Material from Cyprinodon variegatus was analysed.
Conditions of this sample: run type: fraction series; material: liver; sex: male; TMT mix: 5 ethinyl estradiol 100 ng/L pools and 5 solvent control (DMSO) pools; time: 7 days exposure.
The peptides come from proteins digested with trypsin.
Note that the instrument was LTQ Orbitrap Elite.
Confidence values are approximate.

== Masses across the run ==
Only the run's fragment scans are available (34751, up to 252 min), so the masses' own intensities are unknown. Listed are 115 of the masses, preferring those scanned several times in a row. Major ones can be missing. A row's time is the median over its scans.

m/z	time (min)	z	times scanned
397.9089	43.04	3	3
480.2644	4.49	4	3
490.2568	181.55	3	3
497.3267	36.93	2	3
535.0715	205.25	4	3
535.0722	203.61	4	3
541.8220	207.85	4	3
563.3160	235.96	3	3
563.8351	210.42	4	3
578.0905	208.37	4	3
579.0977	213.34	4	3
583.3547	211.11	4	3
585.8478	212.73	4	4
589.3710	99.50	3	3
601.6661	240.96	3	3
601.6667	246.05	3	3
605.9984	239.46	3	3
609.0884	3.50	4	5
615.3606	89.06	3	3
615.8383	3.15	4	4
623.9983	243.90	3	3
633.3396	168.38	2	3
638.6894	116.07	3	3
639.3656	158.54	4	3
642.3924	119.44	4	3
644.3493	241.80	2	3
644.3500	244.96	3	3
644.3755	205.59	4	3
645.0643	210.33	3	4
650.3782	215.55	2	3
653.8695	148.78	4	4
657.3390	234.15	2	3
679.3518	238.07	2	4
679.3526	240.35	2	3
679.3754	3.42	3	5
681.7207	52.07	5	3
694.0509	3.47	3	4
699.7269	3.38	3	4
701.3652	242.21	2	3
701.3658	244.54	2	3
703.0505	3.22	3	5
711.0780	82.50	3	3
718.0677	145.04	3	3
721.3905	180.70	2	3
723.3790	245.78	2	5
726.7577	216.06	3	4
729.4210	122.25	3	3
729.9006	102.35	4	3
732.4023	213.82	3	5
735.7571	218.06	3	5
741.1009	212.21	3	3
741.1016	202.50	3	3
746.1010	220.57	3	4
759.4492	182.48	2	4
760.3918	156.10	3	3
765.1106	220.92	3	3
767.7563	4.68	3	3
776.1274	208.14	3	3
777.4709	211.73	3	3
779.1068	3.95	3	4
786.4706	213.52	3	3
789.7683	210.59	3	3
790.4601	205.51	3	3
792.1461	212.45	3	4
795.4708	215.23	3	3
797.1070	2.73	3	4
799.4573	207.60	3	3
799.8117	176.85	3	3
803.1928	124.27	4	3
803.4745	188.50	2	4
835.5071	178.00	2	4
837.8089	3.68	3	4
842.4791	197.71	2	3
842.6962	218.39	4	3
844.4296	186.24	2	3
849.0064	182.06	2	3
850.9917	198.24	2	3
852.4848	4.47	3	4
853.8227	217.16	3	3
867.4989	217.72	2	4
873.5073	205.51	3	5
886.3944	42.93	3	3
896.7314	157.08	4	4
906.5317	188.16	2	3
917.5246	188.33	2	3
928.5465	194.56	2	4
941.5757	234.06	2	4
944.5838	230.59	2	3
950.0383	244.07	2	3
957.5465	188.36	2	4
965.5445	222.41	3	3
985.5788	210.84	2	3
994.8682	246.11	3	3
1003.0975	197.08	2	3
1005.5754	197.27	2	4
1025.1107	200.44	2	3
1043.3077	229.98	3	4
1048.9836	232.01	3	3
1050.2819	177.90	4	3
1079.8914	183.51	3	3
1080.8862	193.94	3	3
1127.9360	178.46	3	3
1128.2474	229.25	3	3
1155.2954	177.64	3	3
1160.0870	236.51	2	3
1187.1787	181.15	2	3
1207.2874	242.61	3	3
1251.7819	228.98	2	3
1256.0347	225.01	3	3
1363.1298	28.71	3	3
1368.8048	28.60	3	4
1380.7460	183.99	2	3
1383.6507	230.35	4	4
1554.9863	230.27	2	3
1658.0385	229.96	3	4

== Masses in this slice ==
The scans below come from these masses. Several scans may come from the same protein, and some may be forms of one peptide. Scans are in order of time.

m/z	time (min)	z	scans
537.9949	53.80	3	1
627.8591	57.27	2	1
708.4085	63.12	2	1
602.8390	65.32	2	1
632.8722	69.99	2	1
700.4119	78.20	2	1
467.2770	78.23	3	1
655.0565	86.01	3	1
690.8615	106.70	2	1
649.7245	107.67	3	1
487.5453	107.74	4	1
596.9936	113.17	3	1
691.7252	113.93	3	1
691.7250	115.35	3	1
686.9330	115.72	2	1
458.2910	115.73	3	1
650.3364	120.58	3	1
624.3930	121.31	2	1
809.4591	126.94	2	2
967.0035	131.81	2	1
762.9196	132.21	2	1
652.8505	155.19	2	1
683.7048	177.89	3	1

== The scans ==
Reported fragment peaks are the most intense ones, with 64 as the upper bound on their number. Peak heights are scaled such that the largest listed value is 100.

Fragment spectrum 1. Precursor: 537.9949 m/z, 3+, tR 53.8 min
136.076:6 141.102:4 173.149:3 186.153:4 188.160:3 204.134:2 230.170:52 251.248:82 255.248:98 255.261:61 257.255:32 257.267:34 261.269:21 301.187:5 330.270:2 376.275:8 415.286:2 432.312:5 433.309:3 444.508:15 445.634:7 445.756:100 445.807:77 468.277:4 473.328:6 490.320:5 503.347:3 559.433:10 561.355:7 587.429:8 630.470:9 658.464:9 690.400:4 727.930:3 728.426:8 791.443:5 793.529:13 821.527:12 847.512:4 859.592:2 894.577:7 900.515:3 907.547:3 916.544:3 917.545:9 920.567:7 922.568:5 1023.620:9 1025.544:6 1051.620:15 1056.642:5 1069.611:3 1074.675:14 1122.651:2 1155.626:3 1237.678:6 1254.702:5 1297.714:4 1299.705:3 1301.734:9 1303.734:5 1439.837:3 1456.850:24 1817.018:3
Labelled peaks: 136.076 immonium Y, 230.170 whole tag, 376.275 y1, 490.320 y2, 559.433 a1, 561.355 y3, 587.429 b1, 630.470 a2, 658.464 b2, 690.400 y4, 791.443 y5, 793.529 a3, 821.527 b3, 894.577 a4, 922.568 b4, 1023.620 a5, 1025.544 y7, 1051.620 b5, 1122.651 b6
Possible peptides:
#1 (tmt)-K(tmt)AYTEANK(tmt): 90%
Source protein: Pyruvate carboxylase (A0A3Q2FYH2)

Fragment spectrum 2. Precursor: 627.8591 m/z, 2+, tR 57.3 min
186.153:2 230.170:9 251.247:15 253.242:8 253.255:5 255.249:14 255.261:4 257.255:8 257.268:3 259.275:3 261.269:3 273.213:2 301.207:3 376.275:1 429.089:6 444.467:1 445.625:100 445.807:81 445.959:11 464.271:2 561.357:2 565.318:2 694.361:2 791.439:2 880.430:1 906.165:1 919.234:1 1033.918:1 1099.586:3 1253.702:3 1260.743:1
Against scan 1, this peptide measures about 357.26 Da lighter. Shared peaks include that scan's y1, y3 and y5. Shifted by that mass: scan 1's b2 to 301.207 (b1 here), b3 to 464.271 (b2 here), b4 to 565.318 (b3 here), b5 to 694.361 (b4 here).
Labelled peaks: 230.170 whole tag, 273.213 a1, 301.207 b1, 376.275 y1, 464.271 b2, 561.357 y3, 565.318 b3, 694.361 b4, 791.439 y5
Possible peptides:
#1 (tmt)-AYTEANK(tmt): 90%
Source protein: Pyruvate carboxylase (A0A3Q2FYH2)

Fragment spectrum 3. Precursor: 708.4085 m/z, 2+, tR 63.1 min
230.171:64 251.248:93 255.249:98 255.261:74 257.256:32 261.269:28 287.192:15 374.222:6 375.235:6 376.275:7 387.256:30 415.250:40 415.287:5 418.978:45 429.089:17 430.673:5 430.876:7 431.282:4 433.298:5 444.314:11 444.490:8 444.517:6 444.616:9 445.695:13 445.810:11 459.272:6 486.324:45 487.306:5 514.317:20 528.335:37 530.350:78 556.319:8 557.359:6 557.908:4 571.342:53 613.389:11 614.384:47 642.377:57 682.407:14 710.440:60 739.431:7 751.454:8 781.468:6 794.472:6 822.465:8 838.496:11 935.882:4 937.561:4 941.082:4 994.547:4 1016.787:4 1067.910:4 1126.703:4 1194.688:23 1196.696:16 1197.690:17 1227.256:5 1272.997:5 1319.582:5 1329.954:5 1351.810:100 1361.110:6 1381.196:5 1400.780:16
Labelled peaks: 230.171 whole tag, 287.192 b1, 376.275 y1, 387.256 a2, 415.250 b2, 415.287 y2-H2O, 433.298 y2, 486.324 a3, 514.317 b3, 530.350 y3, 571.342 b4, 613.389 y4-CH4SO, 614.384 a5, 642.377 b5, 710.440 y5-CH4SO, 739.431 b6, 822.465 b7-CH4SO, 838.496 y7-CH4SO, 937.561 y8-CH4SO
Possible peptides:
#1 (tmt)-GQVGAPM(ox)PGK(tmt): 99%
Source protein: Pyruvate carboxylase (A0A3Q2FYH2)

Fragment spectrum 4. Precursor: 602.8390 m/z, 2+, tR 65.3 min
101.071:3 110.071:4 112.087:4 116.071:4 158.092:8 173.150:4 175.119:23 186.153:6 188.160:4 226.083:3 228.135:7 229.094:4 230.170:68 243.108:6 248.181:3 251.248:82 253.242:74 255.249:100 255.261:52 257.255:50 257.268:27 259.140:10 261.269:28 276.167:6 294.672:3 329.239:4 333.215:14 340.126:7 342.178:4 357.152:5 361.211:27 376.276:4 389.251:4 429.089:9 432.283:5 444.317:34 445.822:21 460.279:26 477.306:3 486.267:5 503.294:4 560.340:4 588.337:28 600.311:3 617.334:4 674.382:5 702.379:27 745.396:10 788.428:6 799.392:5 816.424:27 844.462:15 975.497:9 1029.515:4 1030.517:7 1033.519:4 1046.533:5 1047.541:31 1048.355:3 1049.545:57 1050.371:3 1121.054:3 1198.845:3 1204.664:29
Labelled peaks: 101.071 immonium Q, 112.087 immonium R-NH3, 158.092 y1-NH3, 175.119 y1, 230.170 whole tag, 259.140 y2-NH3, 276.167 y2, 333.215 a1, 342.178 internal-VQN, 357.152 internal-QNN, 361.211 b1, 389.251 y3, 432.283 a2, 460.279 b2, 486.267 y4-NH3, 503.294 y4, 560.340 a3, 588.337 b3, 600.311 y5-NH3, 617.334 y5, 674.382 a4, 702.379 b4, 745.396 y6, 788.428 a5, 799.392 b5-NH3, 816.424 b5, 844.462 y7, 1204.664 precursor
Possible peptides:
#1 (tmt)-MVQNNLTR: 99%
Source protein: Pyruvate carboxylase (A0A3Q2FYH2)

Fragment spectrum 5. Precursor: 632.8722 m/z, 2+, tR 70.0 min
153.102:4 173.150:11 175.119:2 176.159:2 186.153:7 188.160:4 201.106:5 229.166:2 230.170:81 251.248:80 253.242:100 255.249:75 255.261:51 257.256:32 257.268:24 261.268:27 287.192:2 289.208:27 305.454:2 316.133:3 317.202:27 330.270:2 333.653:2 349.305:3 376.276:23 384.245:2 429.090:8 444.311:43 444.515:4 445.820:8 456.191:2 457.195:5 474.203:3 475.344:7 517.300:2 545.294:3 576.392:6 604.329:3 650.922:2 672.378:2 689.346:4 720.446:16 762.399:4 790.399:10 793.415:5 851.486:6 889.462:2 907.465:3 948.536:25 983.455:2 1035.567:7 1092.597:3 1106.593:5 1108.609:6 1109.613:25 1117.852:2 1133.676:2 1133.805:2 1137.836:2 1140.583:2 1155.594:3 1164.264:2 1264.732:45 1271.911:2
Labelled peaks: 230.170 whole tag, 289.208 a1, 317.202 b1, 376.276 y1, 475.344 y2, 517.300 a3, 545.294 b3, 576.392 y3, 689.346 b5, 720.446 y5, 762.399 a6, 790.399 b6, 851.486 y6, 889.462 b7, 948.536 y7, 1264.732 precursor
Possible peptides:
#1 (tmt)-SPMSGTVK(tmt): 99%
Source protein: Pyruvate carboxylase (A0A3Q2FYH2)

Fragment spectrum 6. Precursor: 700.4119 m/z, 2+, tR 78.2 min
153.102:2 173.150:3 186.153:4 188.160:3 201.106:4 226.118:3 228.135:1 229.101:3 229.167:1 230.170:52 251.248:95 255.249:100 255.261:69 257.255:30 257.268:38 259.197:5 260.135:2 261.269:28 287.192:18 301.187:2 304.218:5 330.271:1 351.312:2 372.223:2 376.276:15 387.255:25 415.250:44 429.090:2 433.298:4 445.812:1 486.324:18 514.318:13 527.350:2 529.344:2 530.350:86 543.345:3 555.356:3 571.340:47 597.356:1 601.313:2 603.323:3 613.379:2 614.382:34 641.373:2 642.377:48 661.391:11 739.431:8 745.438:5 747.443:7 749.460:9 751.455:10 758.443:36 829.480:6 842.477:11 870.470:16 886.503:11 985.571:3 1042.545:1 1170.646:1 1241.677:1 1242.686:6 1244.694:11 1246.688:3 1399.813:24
Relative to scan 3, this peptide measures about 15.99 Da lighter. Shared peaks include that scan's b2, b3, b4, b5, b6, y1, y2 and y3.
Labelled peaks: 201.106 internal-PM-CO, 226.118 internal-GAP, 228.135 internal-QV, 229.101 internal-PM, 230.170 whole tag, 259.197 a1, 287.192 b1, 376.276 y1, 387.255 a2, 415.250 b2, 433.298 y2, 486.324 a3, 514.318 b3, 530.350 y3, 543.345 a4, 571.340 b4, 614.382 a5, 642.377 b5, 661.391 y4, 739.431 b6, 758.443 y5, 829.480 y6, 842.477 a7, 870.470 b7, 886.503 y7, 985.571 y8, 1399.813 precursor
Possible peptides:
#1 (tmt)-GQVGAPMPGK(tmt): 99%
Source protein: Pyruvate carboxylase (A0A3Q2FYH2)

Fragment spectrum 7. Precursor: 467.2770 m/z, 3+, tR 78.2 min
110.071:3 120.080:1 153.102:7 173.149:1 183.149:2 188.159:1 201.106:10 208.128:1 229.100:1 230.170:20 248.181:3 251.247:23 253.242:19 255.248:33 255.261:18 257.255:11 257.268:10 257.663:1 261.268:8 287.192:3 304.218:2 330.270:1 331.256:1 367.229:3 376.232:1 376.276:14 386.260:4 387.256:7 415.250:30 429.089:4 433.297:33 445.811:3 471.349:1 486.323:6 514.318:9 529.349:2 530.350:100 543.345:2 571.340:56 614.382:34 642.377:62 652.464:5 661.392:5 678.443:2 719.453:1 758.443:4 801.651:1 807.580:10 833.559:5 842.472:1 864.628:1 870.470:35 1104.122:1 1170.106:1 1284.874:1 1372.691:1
Same neutral mass as scan 6, in a different charge state and at about the same time. Shared peaks include scan 6's b4, b5, b7, y1, y2, y3, y4 and y5.
Labelled peaks: 201.106 internal-PM-CO, 229.100 internal-PM, 230.170 whole tag, 287.192 b1, 376.276 y1, 387.256 a2, 415.250 b2, 433.297 y2, 486.323 a3, 514.318 b3, 530.350 y3, 543.345 a4, 571.340 b4, 614.382 a5, 642.377 b5, 661.392 y4, 758.443 y5, 842.472 a7, 870.470 b7
Possible peptides:
#1 (tmt)-GQVGAPMPGK(tmt): 99%
Source protein: Pyruvate carboxylase (A0A3Q2FYH2)

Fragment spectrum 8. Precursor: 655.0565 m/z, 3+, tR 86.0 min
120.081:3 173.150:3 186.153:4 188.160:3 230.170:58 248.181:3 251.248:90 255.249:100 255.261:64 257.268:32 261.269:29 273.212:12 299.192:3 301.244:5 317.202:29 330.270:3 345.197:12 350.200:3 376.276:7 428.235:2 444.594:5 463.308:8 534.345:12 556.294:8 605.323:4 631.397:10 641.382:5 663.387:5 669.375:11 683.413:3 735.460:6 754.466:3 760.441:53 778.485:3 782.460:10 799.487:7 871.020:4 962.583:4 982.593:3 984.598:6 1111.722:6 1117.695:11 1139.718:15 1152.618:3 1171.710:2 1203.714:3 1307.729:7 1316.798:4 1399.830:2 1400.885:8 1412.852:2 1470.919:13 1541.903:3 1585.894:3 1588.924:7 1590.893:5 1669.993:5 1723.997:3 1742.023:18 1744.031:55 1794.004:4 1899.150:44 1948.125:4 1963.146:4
Labelled peaks: 230.170 whole tag, 317.202 a1, 345.197 b1, 376.276 y1, 428.235 b2-CH4SO, 463.308 y2, 534.345 y3, 556.294 b4-CH4SO, 663.387 y4, 669.375 b5-CH4SO, 760.441 y5, 782.460 b6-CH4SO, 1117.695 y6, 1139.718 b7-CH4SO, 1203.714 b7, 1400.885 y9, 1963.146 precursor
Possible peptides:
#1 (tmt)-DM(ox)AGLLK(tmt)PEASK(tmt): 99%
Source protein: Pyruvate carboxylase (A0A3Q2FYH2)

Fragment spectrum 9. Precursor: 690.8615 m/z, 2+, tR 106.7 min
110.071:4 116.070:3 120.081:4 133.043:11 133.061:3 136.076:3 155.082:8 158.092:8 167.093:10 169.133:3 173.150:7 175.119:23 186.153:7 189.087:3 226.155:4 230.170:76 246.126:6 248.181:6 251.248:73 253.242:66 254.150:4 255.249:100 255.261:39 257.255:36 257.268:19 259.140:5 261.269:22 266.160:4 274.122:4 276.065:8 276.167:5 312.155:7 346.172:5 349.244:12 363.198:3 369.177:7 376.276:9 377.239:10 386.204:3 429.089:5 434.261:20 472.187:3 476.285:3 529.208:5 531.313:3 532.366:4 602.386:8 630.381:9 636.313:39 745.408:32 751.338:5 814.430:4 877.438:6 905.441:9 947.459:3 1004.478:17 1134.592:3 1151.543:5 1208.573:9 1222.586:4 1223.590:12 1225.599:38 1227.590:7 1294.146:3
Labelled peaks: 120.081 immonium F, 133.043 immonium C(cam), 158.092 y1-NH3, 175.119 y1, 230.170 whole tag, 254.150 internal-GPV, 259.140 y2-NH3, 276.167 y2, 312.155 internal-PVD, 346.172 y3-NH3, 349.244 a1, 363.198 y3, 369.177 internal-GPVD, 377.239 b1, 434.261 b2, 472.187 internal-PVDC(cam), 476.285 y4, 531.313 b3, 602.386 a4, 630.381 b4, 636.313 y5, 745.408 b5, 751.338 y6, 877.438 a6, 905.441 b6, 947.459 y8, 1004.478 y9
Possible peptides:
#1 (tmt)-FGPVDC(cam)LSTR: 99%
Source protein: Pyruvate carboxylase (A0A3Q2FYH2)

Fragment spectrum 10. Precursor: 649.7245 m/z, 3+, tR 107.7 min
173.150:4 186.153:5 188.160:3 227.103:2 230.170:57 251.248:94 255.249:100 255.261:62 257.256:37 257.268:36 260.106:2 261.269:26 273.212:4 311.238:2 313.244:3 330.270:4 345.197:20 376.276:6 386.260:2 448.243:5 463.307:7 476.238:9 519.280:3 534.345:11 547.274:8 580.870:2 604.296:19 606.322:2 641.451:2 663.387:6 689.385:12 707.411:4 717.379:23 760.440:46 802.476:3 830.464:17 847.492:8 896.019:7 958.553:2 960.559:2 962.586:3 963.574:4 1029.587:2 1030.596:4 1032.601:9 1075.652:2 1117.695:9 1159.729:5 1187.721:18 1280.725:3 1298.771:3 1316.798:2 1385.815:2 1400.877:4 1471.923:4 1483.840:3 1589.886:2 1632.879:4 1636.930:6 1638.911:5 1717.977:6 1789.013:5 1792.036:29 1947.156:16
Against scan 8, the neutral mass is about 16.00 Da lighter. The peaks in common include that scan's b1, y1, y2, y3, y4, y5, y6 and y9. Moved by the same mass: that scan's b7 to 1187.721.
Labelled peaks: 230.170 whole tag, 260.106 internal-MAG, 345.197 b1, 376.276 y1, 448.243 a2, 463.307 y2, 476.238 b2, 519.280 a3, 534.345 y3, 547.274 b3, 604.296 b4, 641.451 internal-GLLK(tmt), 663.387 y4, 689.385 a5, 707.411 b9²⁺, 717.379 b5, 760.440 y5, 830.464 b6, 1117.695 y6, 1159.729 a7, 1187.721 b7, 1400.877 y9, 1471.923 y10, 1947.156 precursor
Possible peptides:
#1 (tmt)-DMAGLLK(tmt)PEASK(tmt): 99%
Source protein: Pyruvate carboxylase (A0A3Q2FYH2)

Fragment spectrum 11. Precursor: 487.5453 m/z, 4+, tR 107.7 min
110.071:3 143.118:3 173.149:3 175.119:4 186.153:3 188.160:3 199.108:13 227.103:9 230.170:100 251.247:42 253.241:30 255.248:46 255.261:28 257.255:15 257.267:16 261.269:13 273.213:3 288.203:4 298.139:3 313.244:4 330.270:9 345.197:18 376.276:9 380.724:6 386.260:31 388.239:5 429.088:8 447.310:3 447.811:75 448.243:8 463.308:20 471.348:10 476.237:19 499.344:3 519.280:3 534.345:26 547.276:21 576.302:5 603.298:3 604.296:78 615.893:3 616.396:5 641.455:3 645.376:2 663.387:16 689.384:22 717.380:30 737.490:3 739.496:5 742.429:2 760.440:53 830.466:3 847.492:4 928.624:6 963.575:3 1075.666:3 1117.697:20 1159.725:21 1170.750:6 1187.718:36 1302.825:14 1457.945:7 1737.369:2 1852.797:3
The same neutral mass as scan 10, in a different charge state and at about the same time. The peaks in common include scan 10's b6, b7, y1, y2, y3, y4, y5 and y6.
Labelled peaks: 230.170 whole tag, 298.139 internal-PEA, 345.197 b1, 376.276 y1, 380.724 y5²⁺, 448.243 a2, 463.308 y2, 476.237 b2, 519.280 a3, 534.345 y3, 547.276 b3, 576.302 a4, 604.296 b4, 615.893 y7²⁺, 641.455 internal-GLLK(tmt), 645.376 y4-H2O, 663.387 y4, 689.384 a5, 717.380 b5, 742.429 y5-H2O, 760.440 y5, 830.466 b6, 1117.697 y6, 1159.725 a7, 1187.718 b7
Possible peptides:
#1 (tmt)-DMAGLLK(tmt)PEASK(tmt): 99%
Source protein: Pyruvate carboxylase (A0A3Q2FYH2)

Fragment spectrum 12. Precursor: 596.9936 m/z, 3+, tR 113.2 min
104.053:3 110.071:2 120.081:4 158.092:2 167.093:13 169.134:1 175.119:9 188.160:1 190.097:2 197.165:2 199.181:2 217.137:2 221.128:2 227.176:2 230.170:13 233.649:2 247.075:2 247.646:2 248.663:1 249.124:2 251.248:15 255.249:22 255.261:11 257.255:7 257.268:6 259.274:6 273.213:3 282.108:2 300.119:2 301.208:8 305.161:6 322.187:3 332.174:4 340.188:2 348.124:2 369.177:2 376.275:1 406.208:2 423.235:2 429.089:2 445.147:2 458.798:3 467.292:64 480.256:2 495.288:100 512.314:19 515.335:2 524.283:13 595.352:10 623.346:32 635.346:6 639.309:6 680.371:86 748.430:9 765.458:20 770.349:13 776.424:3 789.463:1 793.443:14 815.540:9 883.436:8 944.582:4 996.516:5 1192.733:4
Labelled peaks: 104.053 immonium M, 110.071 immonium H, 120.081 immonium F, 158.092 y1-NH3, 175.119 y1, 199.181 internal-LL-CO, 221.128 internal-TF-CO, 227.176 internal-LL, 230.170 whole tag, 247.075 internal-MD, 249.124 internal-TF, 273.213 a1, 301.208 b1, 305.161 y2-NH3, 322.187 y2, 332.174 b4-NH3²⁺, 348.124 internal-MDT, 406.208 y3-NH3, 423.235 y3, 467.292 a2, 495.288 b2, 524.283 y4, 595.352 a3, 623.346 b3, 639.309 y5, 680.371 b4, 770.349 y6, 776.424 b5-NH3, 883.436 y7, 996.516 y8
Possible peptides:
#1 (tmt)-AH(cam)QGLLLMDTTFR: 90%
Source protein: Pyruvate carboxylase (A0A3Q2FYH2)

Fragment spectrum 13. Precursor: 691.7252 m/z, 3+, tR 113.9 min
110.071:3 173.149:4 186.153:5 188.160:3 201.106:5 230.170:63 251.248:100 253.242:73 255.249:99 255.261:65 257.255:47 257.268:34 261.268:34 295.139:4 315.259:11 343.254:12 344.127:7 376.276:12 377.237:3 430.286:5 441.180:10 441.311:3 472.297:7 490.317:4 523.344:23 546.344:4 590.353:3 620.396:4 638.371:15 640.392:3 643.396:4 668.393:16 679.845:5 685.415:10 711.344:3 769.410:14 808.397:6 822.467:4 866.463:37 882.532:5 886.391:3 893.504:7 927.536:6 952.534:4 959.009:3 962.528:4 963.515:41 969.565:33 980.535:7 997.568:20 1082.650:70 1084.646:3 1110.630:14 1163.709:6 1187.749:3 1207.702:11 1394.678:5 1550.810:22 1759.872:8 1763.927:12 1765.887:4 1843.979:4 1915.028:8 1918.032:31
Labelled peaks: 230.170 whole tag, 315.259 a1, 343.254 b1, 344.127 internal-PMD, 376.276 y1, 441.180 internal-PPMD, 472.297 b2, 523.344 y2, 638.371 y3, 668.393 b4-NH3, 685.415 b4, 769.410 y4, 822.467 b6-NH3, 866.463 y5, 893.504 b7-NH3, 963.515 y6, 969.565 a8, 980.535 b8-NH3, 997.568 b8, 1207.702 b10, 1550.810 b13
Possible peptides:
#1 (tmt)-IEGRPGASLPPMDFK(tmt): 99%
Source protein: Pyruvate carboxylase (A0A3Q2FYH2)

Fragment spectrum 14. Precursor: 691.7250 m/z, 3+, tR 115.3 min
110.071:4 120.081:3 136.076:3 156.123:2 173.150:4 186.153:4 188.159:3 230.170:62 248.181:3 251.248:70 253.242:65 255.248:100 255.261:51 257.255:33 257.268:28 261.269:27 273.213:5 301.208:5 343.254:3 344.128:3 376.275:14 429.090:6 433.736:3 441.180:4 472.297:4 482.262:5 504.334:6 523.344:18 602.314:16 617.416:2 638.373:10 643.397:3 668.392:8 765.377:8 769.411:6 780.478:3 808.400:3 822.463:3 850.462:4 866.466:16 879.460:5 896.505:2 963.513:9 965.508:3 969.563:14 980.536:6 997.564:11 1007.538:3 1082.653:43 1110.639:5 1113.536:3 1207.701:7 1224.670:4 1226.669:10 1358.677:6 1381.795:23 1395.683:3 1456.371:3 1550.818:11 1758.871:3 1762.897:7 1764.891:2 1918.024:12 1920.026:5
Same precursor as scan 13. The peaks in common include that scan's b10, b13, y1, y2, y3, y4, y5 and y6.
Labelled peaks: 120.081 immonium F, 230.170 whole tag, 343.254 b1, 376.275 y1, 433.736 y5²⁺, 472.297 b2, 482.262 y6²⁺, 523.344 y2, 638.373 y3, 668.392 b4-NH3, 769.411 y4, 822.463 b6-NH3, 866.466 y5, 963.513 y6, 969.563 a8, 980.536 b8-NH3, 997.564 b8, 1082.653 a9, 1110.639 b9, 1207.701 b10, 1550.818 b13
Possible peptides:
#1 (tmt)-IEGRPGASLPPMDFK(tmt): 99%
Source protein: Pyruvate carboxylase (A0A3Q2FYH2)

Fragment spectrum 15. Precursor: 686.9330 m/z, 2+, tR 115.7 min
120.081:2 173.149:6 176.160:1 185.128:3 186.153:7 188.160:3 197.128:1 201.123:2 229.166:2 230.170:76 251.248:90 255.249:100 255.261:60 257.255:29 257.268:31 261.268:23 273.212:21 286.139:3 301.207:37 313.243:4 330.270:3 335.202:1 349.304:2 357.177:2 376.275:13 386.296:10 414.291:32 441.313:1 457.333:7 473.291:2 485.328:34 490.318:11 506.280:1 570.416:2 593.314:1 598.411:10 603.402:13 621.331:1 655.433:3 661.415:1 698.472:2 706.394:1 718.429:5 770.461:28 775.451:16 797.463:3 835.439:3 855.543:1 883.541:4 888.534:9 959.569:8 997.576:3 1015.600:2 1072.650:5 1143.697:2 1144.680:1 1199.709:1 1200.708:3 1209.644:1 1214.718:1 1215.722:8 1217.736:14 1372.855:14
Labelled peaks: 230.170 whole tag, 273.212 a1, 286.139 internal-LGD, 301.207 b1, 357.177 internal-ALGD, 376.275 y1, 386.296 a2, 414.291 b2, 457.333 a3, 473.291 y2-NH3, 485.328 b3, 490.318 y2, 570.416 a4, 598.411 b4, 603.402 y3, 655.433 b5, 718.429 y4, 770.461 b6, 775.451 y5, 855.543 a7, 883.541 b7, 888.534 y6, 959.569 y7, 1072.650 y8, 1372.855 precursor
Possible peptides:
#1 (tmt)-ALALGDLNK(tmt): 99%
Source protein: Pyruvate carboxylase (A0A3Q2FYH2)
Likely interfering peptide: (tmt)-FESLELC(cam)RPVLQQGR [z=3] - 506.280 b2, 593.314 b3, 706.394 b4, 797.463 y7, 835.439 b5

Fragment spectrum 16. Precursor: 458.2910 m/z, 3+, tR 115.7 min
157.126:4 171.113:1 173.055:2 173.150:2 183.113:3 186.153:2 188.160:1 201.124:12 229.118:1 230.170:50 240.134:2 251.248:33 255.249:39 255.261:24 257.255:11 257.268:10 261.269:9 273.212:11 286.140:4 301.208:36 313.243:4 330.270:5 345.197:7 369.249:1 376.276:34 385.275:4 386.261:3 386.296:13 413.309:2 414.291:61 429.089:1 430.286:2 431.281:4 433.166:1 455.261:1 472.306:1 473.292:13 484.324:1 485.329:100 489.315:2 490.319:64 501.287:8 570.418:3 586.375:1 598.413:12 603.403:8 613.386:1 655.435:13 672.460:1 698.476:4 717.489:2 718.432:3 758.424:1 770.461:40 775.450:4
Same neutral mass as scan 15, at another charge and at about the same time. The peaks in common include that scan's b4, b5, b6, y1, y2, y3, y4 and y5.
Labelled peaks: 171.113 internal-LG, 173.055 internal-GD, 201.124 internal-DL-CO, 229.118 internal-DL, 230.170 whole tag, 273.212 a1, 286.140 internal-LGD, 301.208 b1, 376.276 y1, 386.296 a2, 414.291 b2, 472.306 y2-H2O, 473.292 y2-NH3, 485.329 b3, 490.319 y2, 570.418 a4, 586.375 y3-NH3, 598.413 b4, 603.403 y3, 655.435 b5, 718.432 y4, 758.424 y5-NH3, 770.461 b6, 775.450 y5
Possible peptides:
#1 (tmt)-ALALGDLNK(tmt): 99%
Source protein: Pyruvate carboxylase (A0A3Q2FYH2)

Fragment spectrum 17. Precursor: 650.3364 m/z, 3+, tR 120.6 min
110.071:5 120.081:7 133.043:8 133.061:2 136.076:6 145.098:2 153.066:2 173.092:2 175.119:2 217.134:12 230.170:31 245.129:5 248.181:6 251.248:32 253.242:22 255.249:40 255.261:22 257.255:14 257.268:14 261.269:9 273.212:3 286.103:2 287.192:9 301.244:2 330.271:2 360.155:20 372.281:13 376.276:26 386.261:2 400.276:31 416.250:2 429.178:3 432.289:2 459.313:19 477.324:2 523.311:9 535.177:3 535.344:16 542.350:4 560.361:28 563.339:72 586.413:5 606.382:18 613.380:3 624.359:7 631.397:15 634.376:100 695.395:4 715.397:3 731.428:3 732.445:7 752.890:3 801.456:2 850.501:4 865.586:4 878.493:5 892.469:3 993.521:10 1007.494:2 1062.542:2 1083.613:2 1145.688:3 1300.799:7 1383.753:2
Labelled peaks: 120.081 immonium F, 133.043 immonium C(cam), 136.076 immonium Y, 145.098 internal-TA-CO, 173.092 internal-TA, 217.134 internal-PF-CO, 230.170 whole tag, 245.129 internal-PF, 287.192 b1, 360.155 internal-PFD, 372.281 a2, 376.276 y1, 400.276 b2, 459.313 y2-CH4SO, 523.311 y2, 535.344 a3, 560.361 y3-CH4SO, 563.339 b3, 606.382 a4, 624.359 y3, 631.397 y4-CH4SO, 634.376 b4, 695.395 y4, 731.428 b5, 732.445 y5-CH4SO, 850.501 a6, 878.493 b6, 993.521 b7
Possible peptides:
#1 (tmt)-GLYAPFDC(cam)TATM(ox)K(tmt): 99%
Source protein: Pyruvate carboxylase (A0A3Q2FYH2)

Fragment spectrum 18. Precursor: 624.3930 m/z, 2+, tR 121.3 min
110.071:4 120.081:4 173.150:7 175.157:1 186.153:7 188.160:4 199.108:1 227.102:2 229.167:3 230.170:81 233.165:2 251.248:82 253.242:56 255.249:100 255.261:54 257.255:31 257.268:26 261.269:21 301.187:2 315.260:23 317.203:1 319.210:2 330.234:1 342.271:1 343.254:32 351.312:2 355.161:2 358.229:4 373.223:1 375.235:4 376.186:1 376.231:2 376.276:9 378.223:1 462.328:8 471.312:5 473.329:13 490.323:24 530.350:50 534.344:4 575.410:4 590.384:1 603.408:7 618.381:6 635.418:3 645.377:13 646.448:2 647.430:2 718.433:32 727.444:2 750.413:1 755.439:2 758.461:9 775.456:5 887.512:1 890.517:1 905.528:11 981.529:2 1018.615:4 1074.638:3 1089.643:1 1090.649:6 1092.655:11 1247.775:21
Labelled peaks: 120.081 immonium F, 230.170 whole tag, 315.260 a1, 343.254 b1, 376.186 internal-FLD, 376.276 y1, 462.328 a2, 473.329 y2, 490.323 b2, 530.350 y3, 575.410 a3, 603.408 b3, 645.377 y4, 718.433 b4, 758.461 y5, 775.456 b5, 887.512 y6-H2O, 905.528 y6, 1247.775 precursor
Possible peptides:
#1 (tmt)-LFLDGPK(tmt): 99%
Source protein: Pyruvate carboxylase (A0A3Q2FYH2)
Likely interfering peptide: (tmt)-QLFHPEQLITGK(tmt) [z=3] - 471.312 b2, 534.344 y3, 618.381 b3, 647.430 y4, 755.439 b4

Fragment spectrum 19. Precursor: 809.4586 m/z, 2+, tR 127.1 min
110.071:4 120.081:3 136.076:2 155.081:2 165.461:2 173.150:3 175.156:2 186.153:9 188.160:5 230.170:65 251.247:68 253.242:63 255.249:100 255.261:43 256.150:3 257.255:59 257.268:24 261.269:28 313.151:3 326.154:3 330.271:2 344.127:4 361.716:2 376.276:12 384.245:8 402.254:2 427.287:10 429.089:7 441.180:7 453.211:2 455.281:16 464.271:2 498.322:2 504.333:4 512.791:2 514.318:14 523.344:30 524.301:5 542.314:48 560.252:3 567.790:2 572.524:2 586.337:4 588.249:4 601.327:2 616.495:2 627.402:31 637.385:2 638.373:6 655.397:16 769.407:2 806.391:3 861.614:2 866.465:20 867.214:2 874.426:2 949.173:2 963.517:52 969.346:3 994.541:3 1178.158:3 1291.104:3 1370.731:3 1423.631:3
Against scan 14, this peptide measures about 455.25 Da lighter. Recurring here: that scan's y1, y2, y3, y4, y5 and y6. Moved by the same mass: that scan's b8 to 542.314 (b4 here), b9 to 655.397 (b5 here).
Labelled peaks: 120.081 immonium F, 230.170 whole tag, 326.154 internal-PPM, 344.127 internal-PMD, 376.276 y1, 384.245 b2, 427.287 a3, 441.180 internal-PPMD, 455.281 b3, 514.318 a4, 523.344 y2, 524.301 b4-H2O, 542.314 b4, 588.249 internal-PPMDF, 627.402 a5, 637.385 b5-H2O, 638.373 y3, 655.397 b5, 769.407 y4, 866.465 y5, 963.517 y6
Possible peptides:
#1 (tmt)-PGASLPPMDFK(tmt): 99%
Source protein: Pyruvate carboxylase (A0A3Q2FYH2)

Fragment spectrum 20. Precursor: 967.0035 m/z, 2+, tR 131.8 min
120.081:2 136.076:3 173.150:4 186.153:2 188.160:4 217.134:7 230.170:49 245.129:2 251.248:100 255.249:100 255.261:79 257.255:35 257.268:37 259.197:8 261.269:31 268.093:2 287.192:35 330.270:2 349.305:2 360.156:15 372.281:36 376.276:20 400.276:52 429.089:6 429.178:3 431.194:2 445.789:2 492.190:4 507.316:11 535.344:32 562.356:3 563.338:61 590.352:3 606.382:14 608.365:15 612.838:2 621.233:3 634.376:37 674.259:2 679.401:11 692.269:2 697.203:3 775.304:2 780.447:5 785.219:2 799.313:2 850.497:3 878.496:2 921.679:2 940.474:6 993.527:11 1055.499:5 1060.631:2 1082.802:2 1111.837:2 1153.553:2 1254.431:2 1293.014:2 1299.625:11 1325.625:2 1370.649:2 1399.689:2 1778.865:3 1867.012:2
Compared with scan 17, the neutral mass is about 15.99 Da lighter. Shared peaks include that scan's b1, b2, b3, b4, b6, b7 and y1. Shifted by that mass: that scan's y2 to 507.316, y3 to 608.365, y4 to 679.401.
Labelled peaks: 120.081 immonium F, 136.076 immonium Y, 217.134 internal-PF-CO, 230.170 whole tag, 245.129 internal-PF, 259.197 a1, 287.192 b1, 360.156 internal-PFD, 372.281 a2, 376.276 y1, 400.276 b2, 431.194 internal-APFD, 507.316 y2, 535.344 a3, 563.338 b3, 590.352 y3-H2O, 606.382 a4, 608.365 y3, 621.233 internal-PFDC(cam)T, 634.376 b4, 679.401 y4, 692.269 internal-PFDC(cam)TA, 780.447 y5, 850.497 a6, 878.496 b6, 940.474 y6, 993.527 b7, 1055.499 y7, 1153.553 b8, 1299.625 y9
Possible peptides:
#1 (tmt)-GLYAPFDC(cam)TATMK(tmt): 99%
Source protein: Pyruvate carboxylase (A0A3Q2FYH2)

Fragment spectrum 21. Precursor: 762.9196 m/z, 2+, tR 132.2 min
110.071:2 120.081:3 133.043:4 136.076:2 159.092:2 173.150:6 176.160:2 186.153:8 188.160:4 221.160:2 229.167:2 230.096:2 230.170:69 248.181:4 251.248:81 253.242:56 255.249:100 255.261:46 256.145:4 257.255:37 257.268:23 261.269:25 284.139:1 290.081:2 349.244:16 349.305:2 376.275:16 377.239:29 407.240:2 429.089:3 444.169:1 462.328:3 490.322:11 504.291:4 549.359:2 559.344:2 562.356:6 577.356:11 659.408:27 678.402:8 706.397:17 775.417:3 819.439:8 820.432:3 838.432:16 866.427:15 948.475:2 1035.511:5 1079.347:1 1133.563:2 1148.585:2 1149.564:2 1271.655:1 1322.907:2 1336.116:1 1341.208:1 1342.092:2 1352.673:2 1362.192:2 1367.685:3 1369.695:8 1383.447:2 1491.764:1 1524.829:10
Labelled peaks: 120.081 immonium F, 133.043 immonium C(cam), 159.092 immonium W, 230.170 whole tag, 349.244 a1, 376.275 y1, 377.239 b1, 444.169 internal-C(cam)PW, 462.328 a2, 490.322 b2, 549.359 a3, 559.344 b3-H2O, 562.356 y2, 577.356 b3, 659.408 y3, 678.402 a4, 706.397 b4, 819.439 y4, 838.432 a5, 866.427 b5, 948.475 y5, 1035.511 y6, 1149.564 b7, 1524.829 precursor
Possible peptides:
#1 (tmt)-FLSEC(cam)PWK(tmt): 99%
Source protein: Pyruvate carboxylase (A0A3Q2FYH2)

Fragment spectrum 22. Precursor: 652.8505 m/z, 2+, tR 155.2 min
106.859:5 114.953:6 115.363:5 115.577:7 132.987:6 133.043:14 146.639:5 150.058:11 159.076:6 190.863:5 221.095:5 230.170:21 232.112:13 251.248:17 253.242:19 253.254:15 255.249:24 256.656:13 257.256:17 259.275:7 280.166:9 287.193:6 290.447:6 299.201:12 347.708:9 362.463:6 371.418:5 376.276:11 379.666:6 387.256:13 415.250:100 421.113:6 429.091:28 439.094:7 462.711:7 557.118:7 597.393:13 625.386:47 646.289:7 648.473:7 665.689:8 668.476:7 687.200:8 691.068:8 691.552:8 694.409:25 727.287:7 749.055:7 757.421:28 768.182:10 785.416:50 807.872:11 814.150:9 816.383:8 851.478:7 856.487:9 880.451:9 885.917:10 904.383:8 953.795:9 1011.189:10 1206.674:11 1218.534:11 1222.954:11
Labelled peaks: 133.043 immonium C(cam), 150.058 y1, 221.095 y2, 230.170 whole tag, 287.193 b1, 387.256 a2, 415.250 b2, 597.393 a4, 625.386 b4, 757.421 a5, 785.416 b5
Possible peptides:
#1 (tmt)-GQPLC(cam)VLSAM: 99%
Source protein: Pyruvate carboxylase (A0A3Q2FYH2)

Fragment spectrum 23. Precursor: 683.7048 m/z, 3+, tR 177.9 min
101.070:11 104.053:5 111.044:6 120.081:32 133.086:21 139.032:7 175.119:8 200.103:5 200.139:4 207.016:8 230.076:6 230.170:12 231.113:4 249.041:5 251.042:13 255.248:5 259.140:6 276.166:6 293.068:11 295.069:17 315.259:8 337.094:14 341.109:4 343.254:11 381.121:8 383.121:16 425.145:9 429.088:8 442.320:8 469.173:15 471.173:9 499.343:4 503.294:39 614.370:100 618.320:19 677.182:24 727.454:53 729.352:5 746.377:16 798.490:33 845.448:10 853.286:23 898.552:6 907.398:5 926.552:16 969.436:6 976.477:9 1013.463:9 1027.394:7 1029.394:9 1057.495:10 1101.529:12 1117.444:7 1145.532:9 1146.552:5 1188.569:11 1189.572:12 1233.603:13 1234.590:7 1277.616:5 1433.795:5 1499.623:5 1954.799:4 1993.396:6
Against scan 4, the neutral mass is about 844.43 Da heavier. The peaks in common include that scan's y1, y2 and y4.
Labelled peaks: 101.070 immonium Q, 104.053 immonium M, 120.081 immonium F, 175.119 y1, 200.103 internal-AQ, 230.076 internal-N(deam)N, 230.170 whole tag, 259.140 y2-NH3, 276.166 y2, 315.259 a1, 343.254 b1, 442.320 b2, 499.343 b3, 503.294 y4, 614.370 b4, 618.320 y5, 727.454 b5, 729.352 y6-NH3, 746.377 y6, 798.490 b6, 845.448 y7, 898.552 a7, 926.552 b7, 976.477 y8, 1233.603 y10-H2O, 1234.590 y10-NH3
Possible peptides:
#1 (tmt)-IVGDLAQFMVQN(deam)NLTR: 98%
Source protein: Pyruvate carboxylase (A0A3Q2FYH2)

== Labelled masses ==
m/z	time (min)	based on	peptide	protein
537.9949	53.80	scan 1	(tmt)-K(tmt)AYTEANK(tmt)	Pyruvate carboxylase (A0A3Q2FYH2)
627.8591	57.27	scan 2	(tmt)-AYTEANK(tmt)	Pyruvate carboxylase (A0A3Q2FYH2)
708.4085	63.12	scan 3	(tmt)-GQVGAPM(ox)PGK(tmt)	Pyruvate carboxylase (A0A3Q2FYH2)
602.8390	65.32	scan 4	(tmt)-MVQNNLTR	Pyruvate carboxylase (A0A3Q2FYH2)
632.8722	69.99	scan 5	(tmt)-SPMSGTVK(tmt)	Pyruvate carboxylase (A0A3Q2FYH2)
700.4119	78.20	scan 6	(tmt)-GQVGAPMPGK(tmt)	Pyruvate carboxylase (A0A3Q2FYH2)
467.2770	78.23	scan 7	(tmt)-GQVGAPMPGK(tmt)	Pyruvate carboxylase (A0A3Q2FYH2)
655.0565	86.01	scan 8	(tmt)-DM(ox)AGLLK(tmt)PEASK(tmt)	Pyruvate carboxylase (A0A3Q2FYH2)
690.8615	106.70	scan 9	(tmt)-FGPVDC(cam)LSTR	Pyruvate carboxylase (A0A3Q2FYH2)
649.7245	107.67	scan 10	(tmt)-DMAGLLK(tmt)PEASK(tmt)	Pyruvate carboxylase (A0A3Q2FYH2)
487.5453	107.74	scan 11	(tmt)-DMAGLLK(tmt)PEASK(tmt)	Pyruvate carboxylase (A0A3Q2FYH2)
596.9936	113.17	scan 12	(tmt)-AH(cam)QGLLLMDTTFR	Pyruvate carboxylase (A0A3Q2FYH2)
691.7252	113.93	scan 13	(tmt)-IEGRPGASLPPMDFK(tmt)	Pyruvate carboxylase (A0A3Q2FYH2)
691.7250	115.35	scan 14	(tmt)-IEGRPGASLPPMDFK(tmt)	Pyruvate carboxylase (A0A3Q2FYH2)
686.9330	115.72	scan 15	(tmt)-ALALGDLNK(tmt)	Pyruvate carboxylase (A0A3Q2FYH2)
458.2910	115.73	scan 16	(tmt)-ALALGDLNK(tmt)	Pyruvate carboxylase (A0A3Q2FYH2)
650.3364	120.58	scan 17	(tmt)-GLYAPFDC(cam)TATM(ox)K(tmt)	Pyruvate carboxylase (A0A3Q2FYH2)
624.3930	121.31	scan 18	(tmt)-LFLDGPK(tmt)	Pyruvate carboxylase (A0A3Q2FYH2)
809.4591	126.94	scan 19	(tmt)-PGASLPPMDFK(tmt)	Pyruvate carboxylase (A0A3Q2FYH2)
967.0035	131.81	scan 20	(tmt)-GLYAPFDC(cam)TATMK(tmt)	Pyruvate carboxylase (A0A3Q2FYH2)
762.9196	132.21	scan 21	(tmt)-FLSEC(cam)PWK(tmt)	Pyruvate carboxylase (A0A3Q2FYH2)
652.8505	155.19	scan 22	(tmt)-GQPLC(cam)VLSAM	Pyruvate carboxylase (A0A3Q2FYH2)
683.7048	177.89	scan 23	(tmt)-IVGDLAQFMVQN(deam)NLTR	Pyruvate carboxylase (A0A3Q2FYH2)

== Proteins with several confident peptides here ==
- Scans 1, 2, 3, 4, 5, 6, 7, 8, 9, 10, 11, 12, 13, 14, 15, 16, 17, 18, 19, 20, 21, 22 and 23: 16 peptides of Pyruvate carboxylase (A0A3Q2FYH2). These scans cover residues 560-572, 619-626, 743-754, 844-856, 893-900, 914-929, 975-989, 1028-1044, 1063-1071, 1111-1120, 1135-1144 and 1152-1159 of its 1180 residues.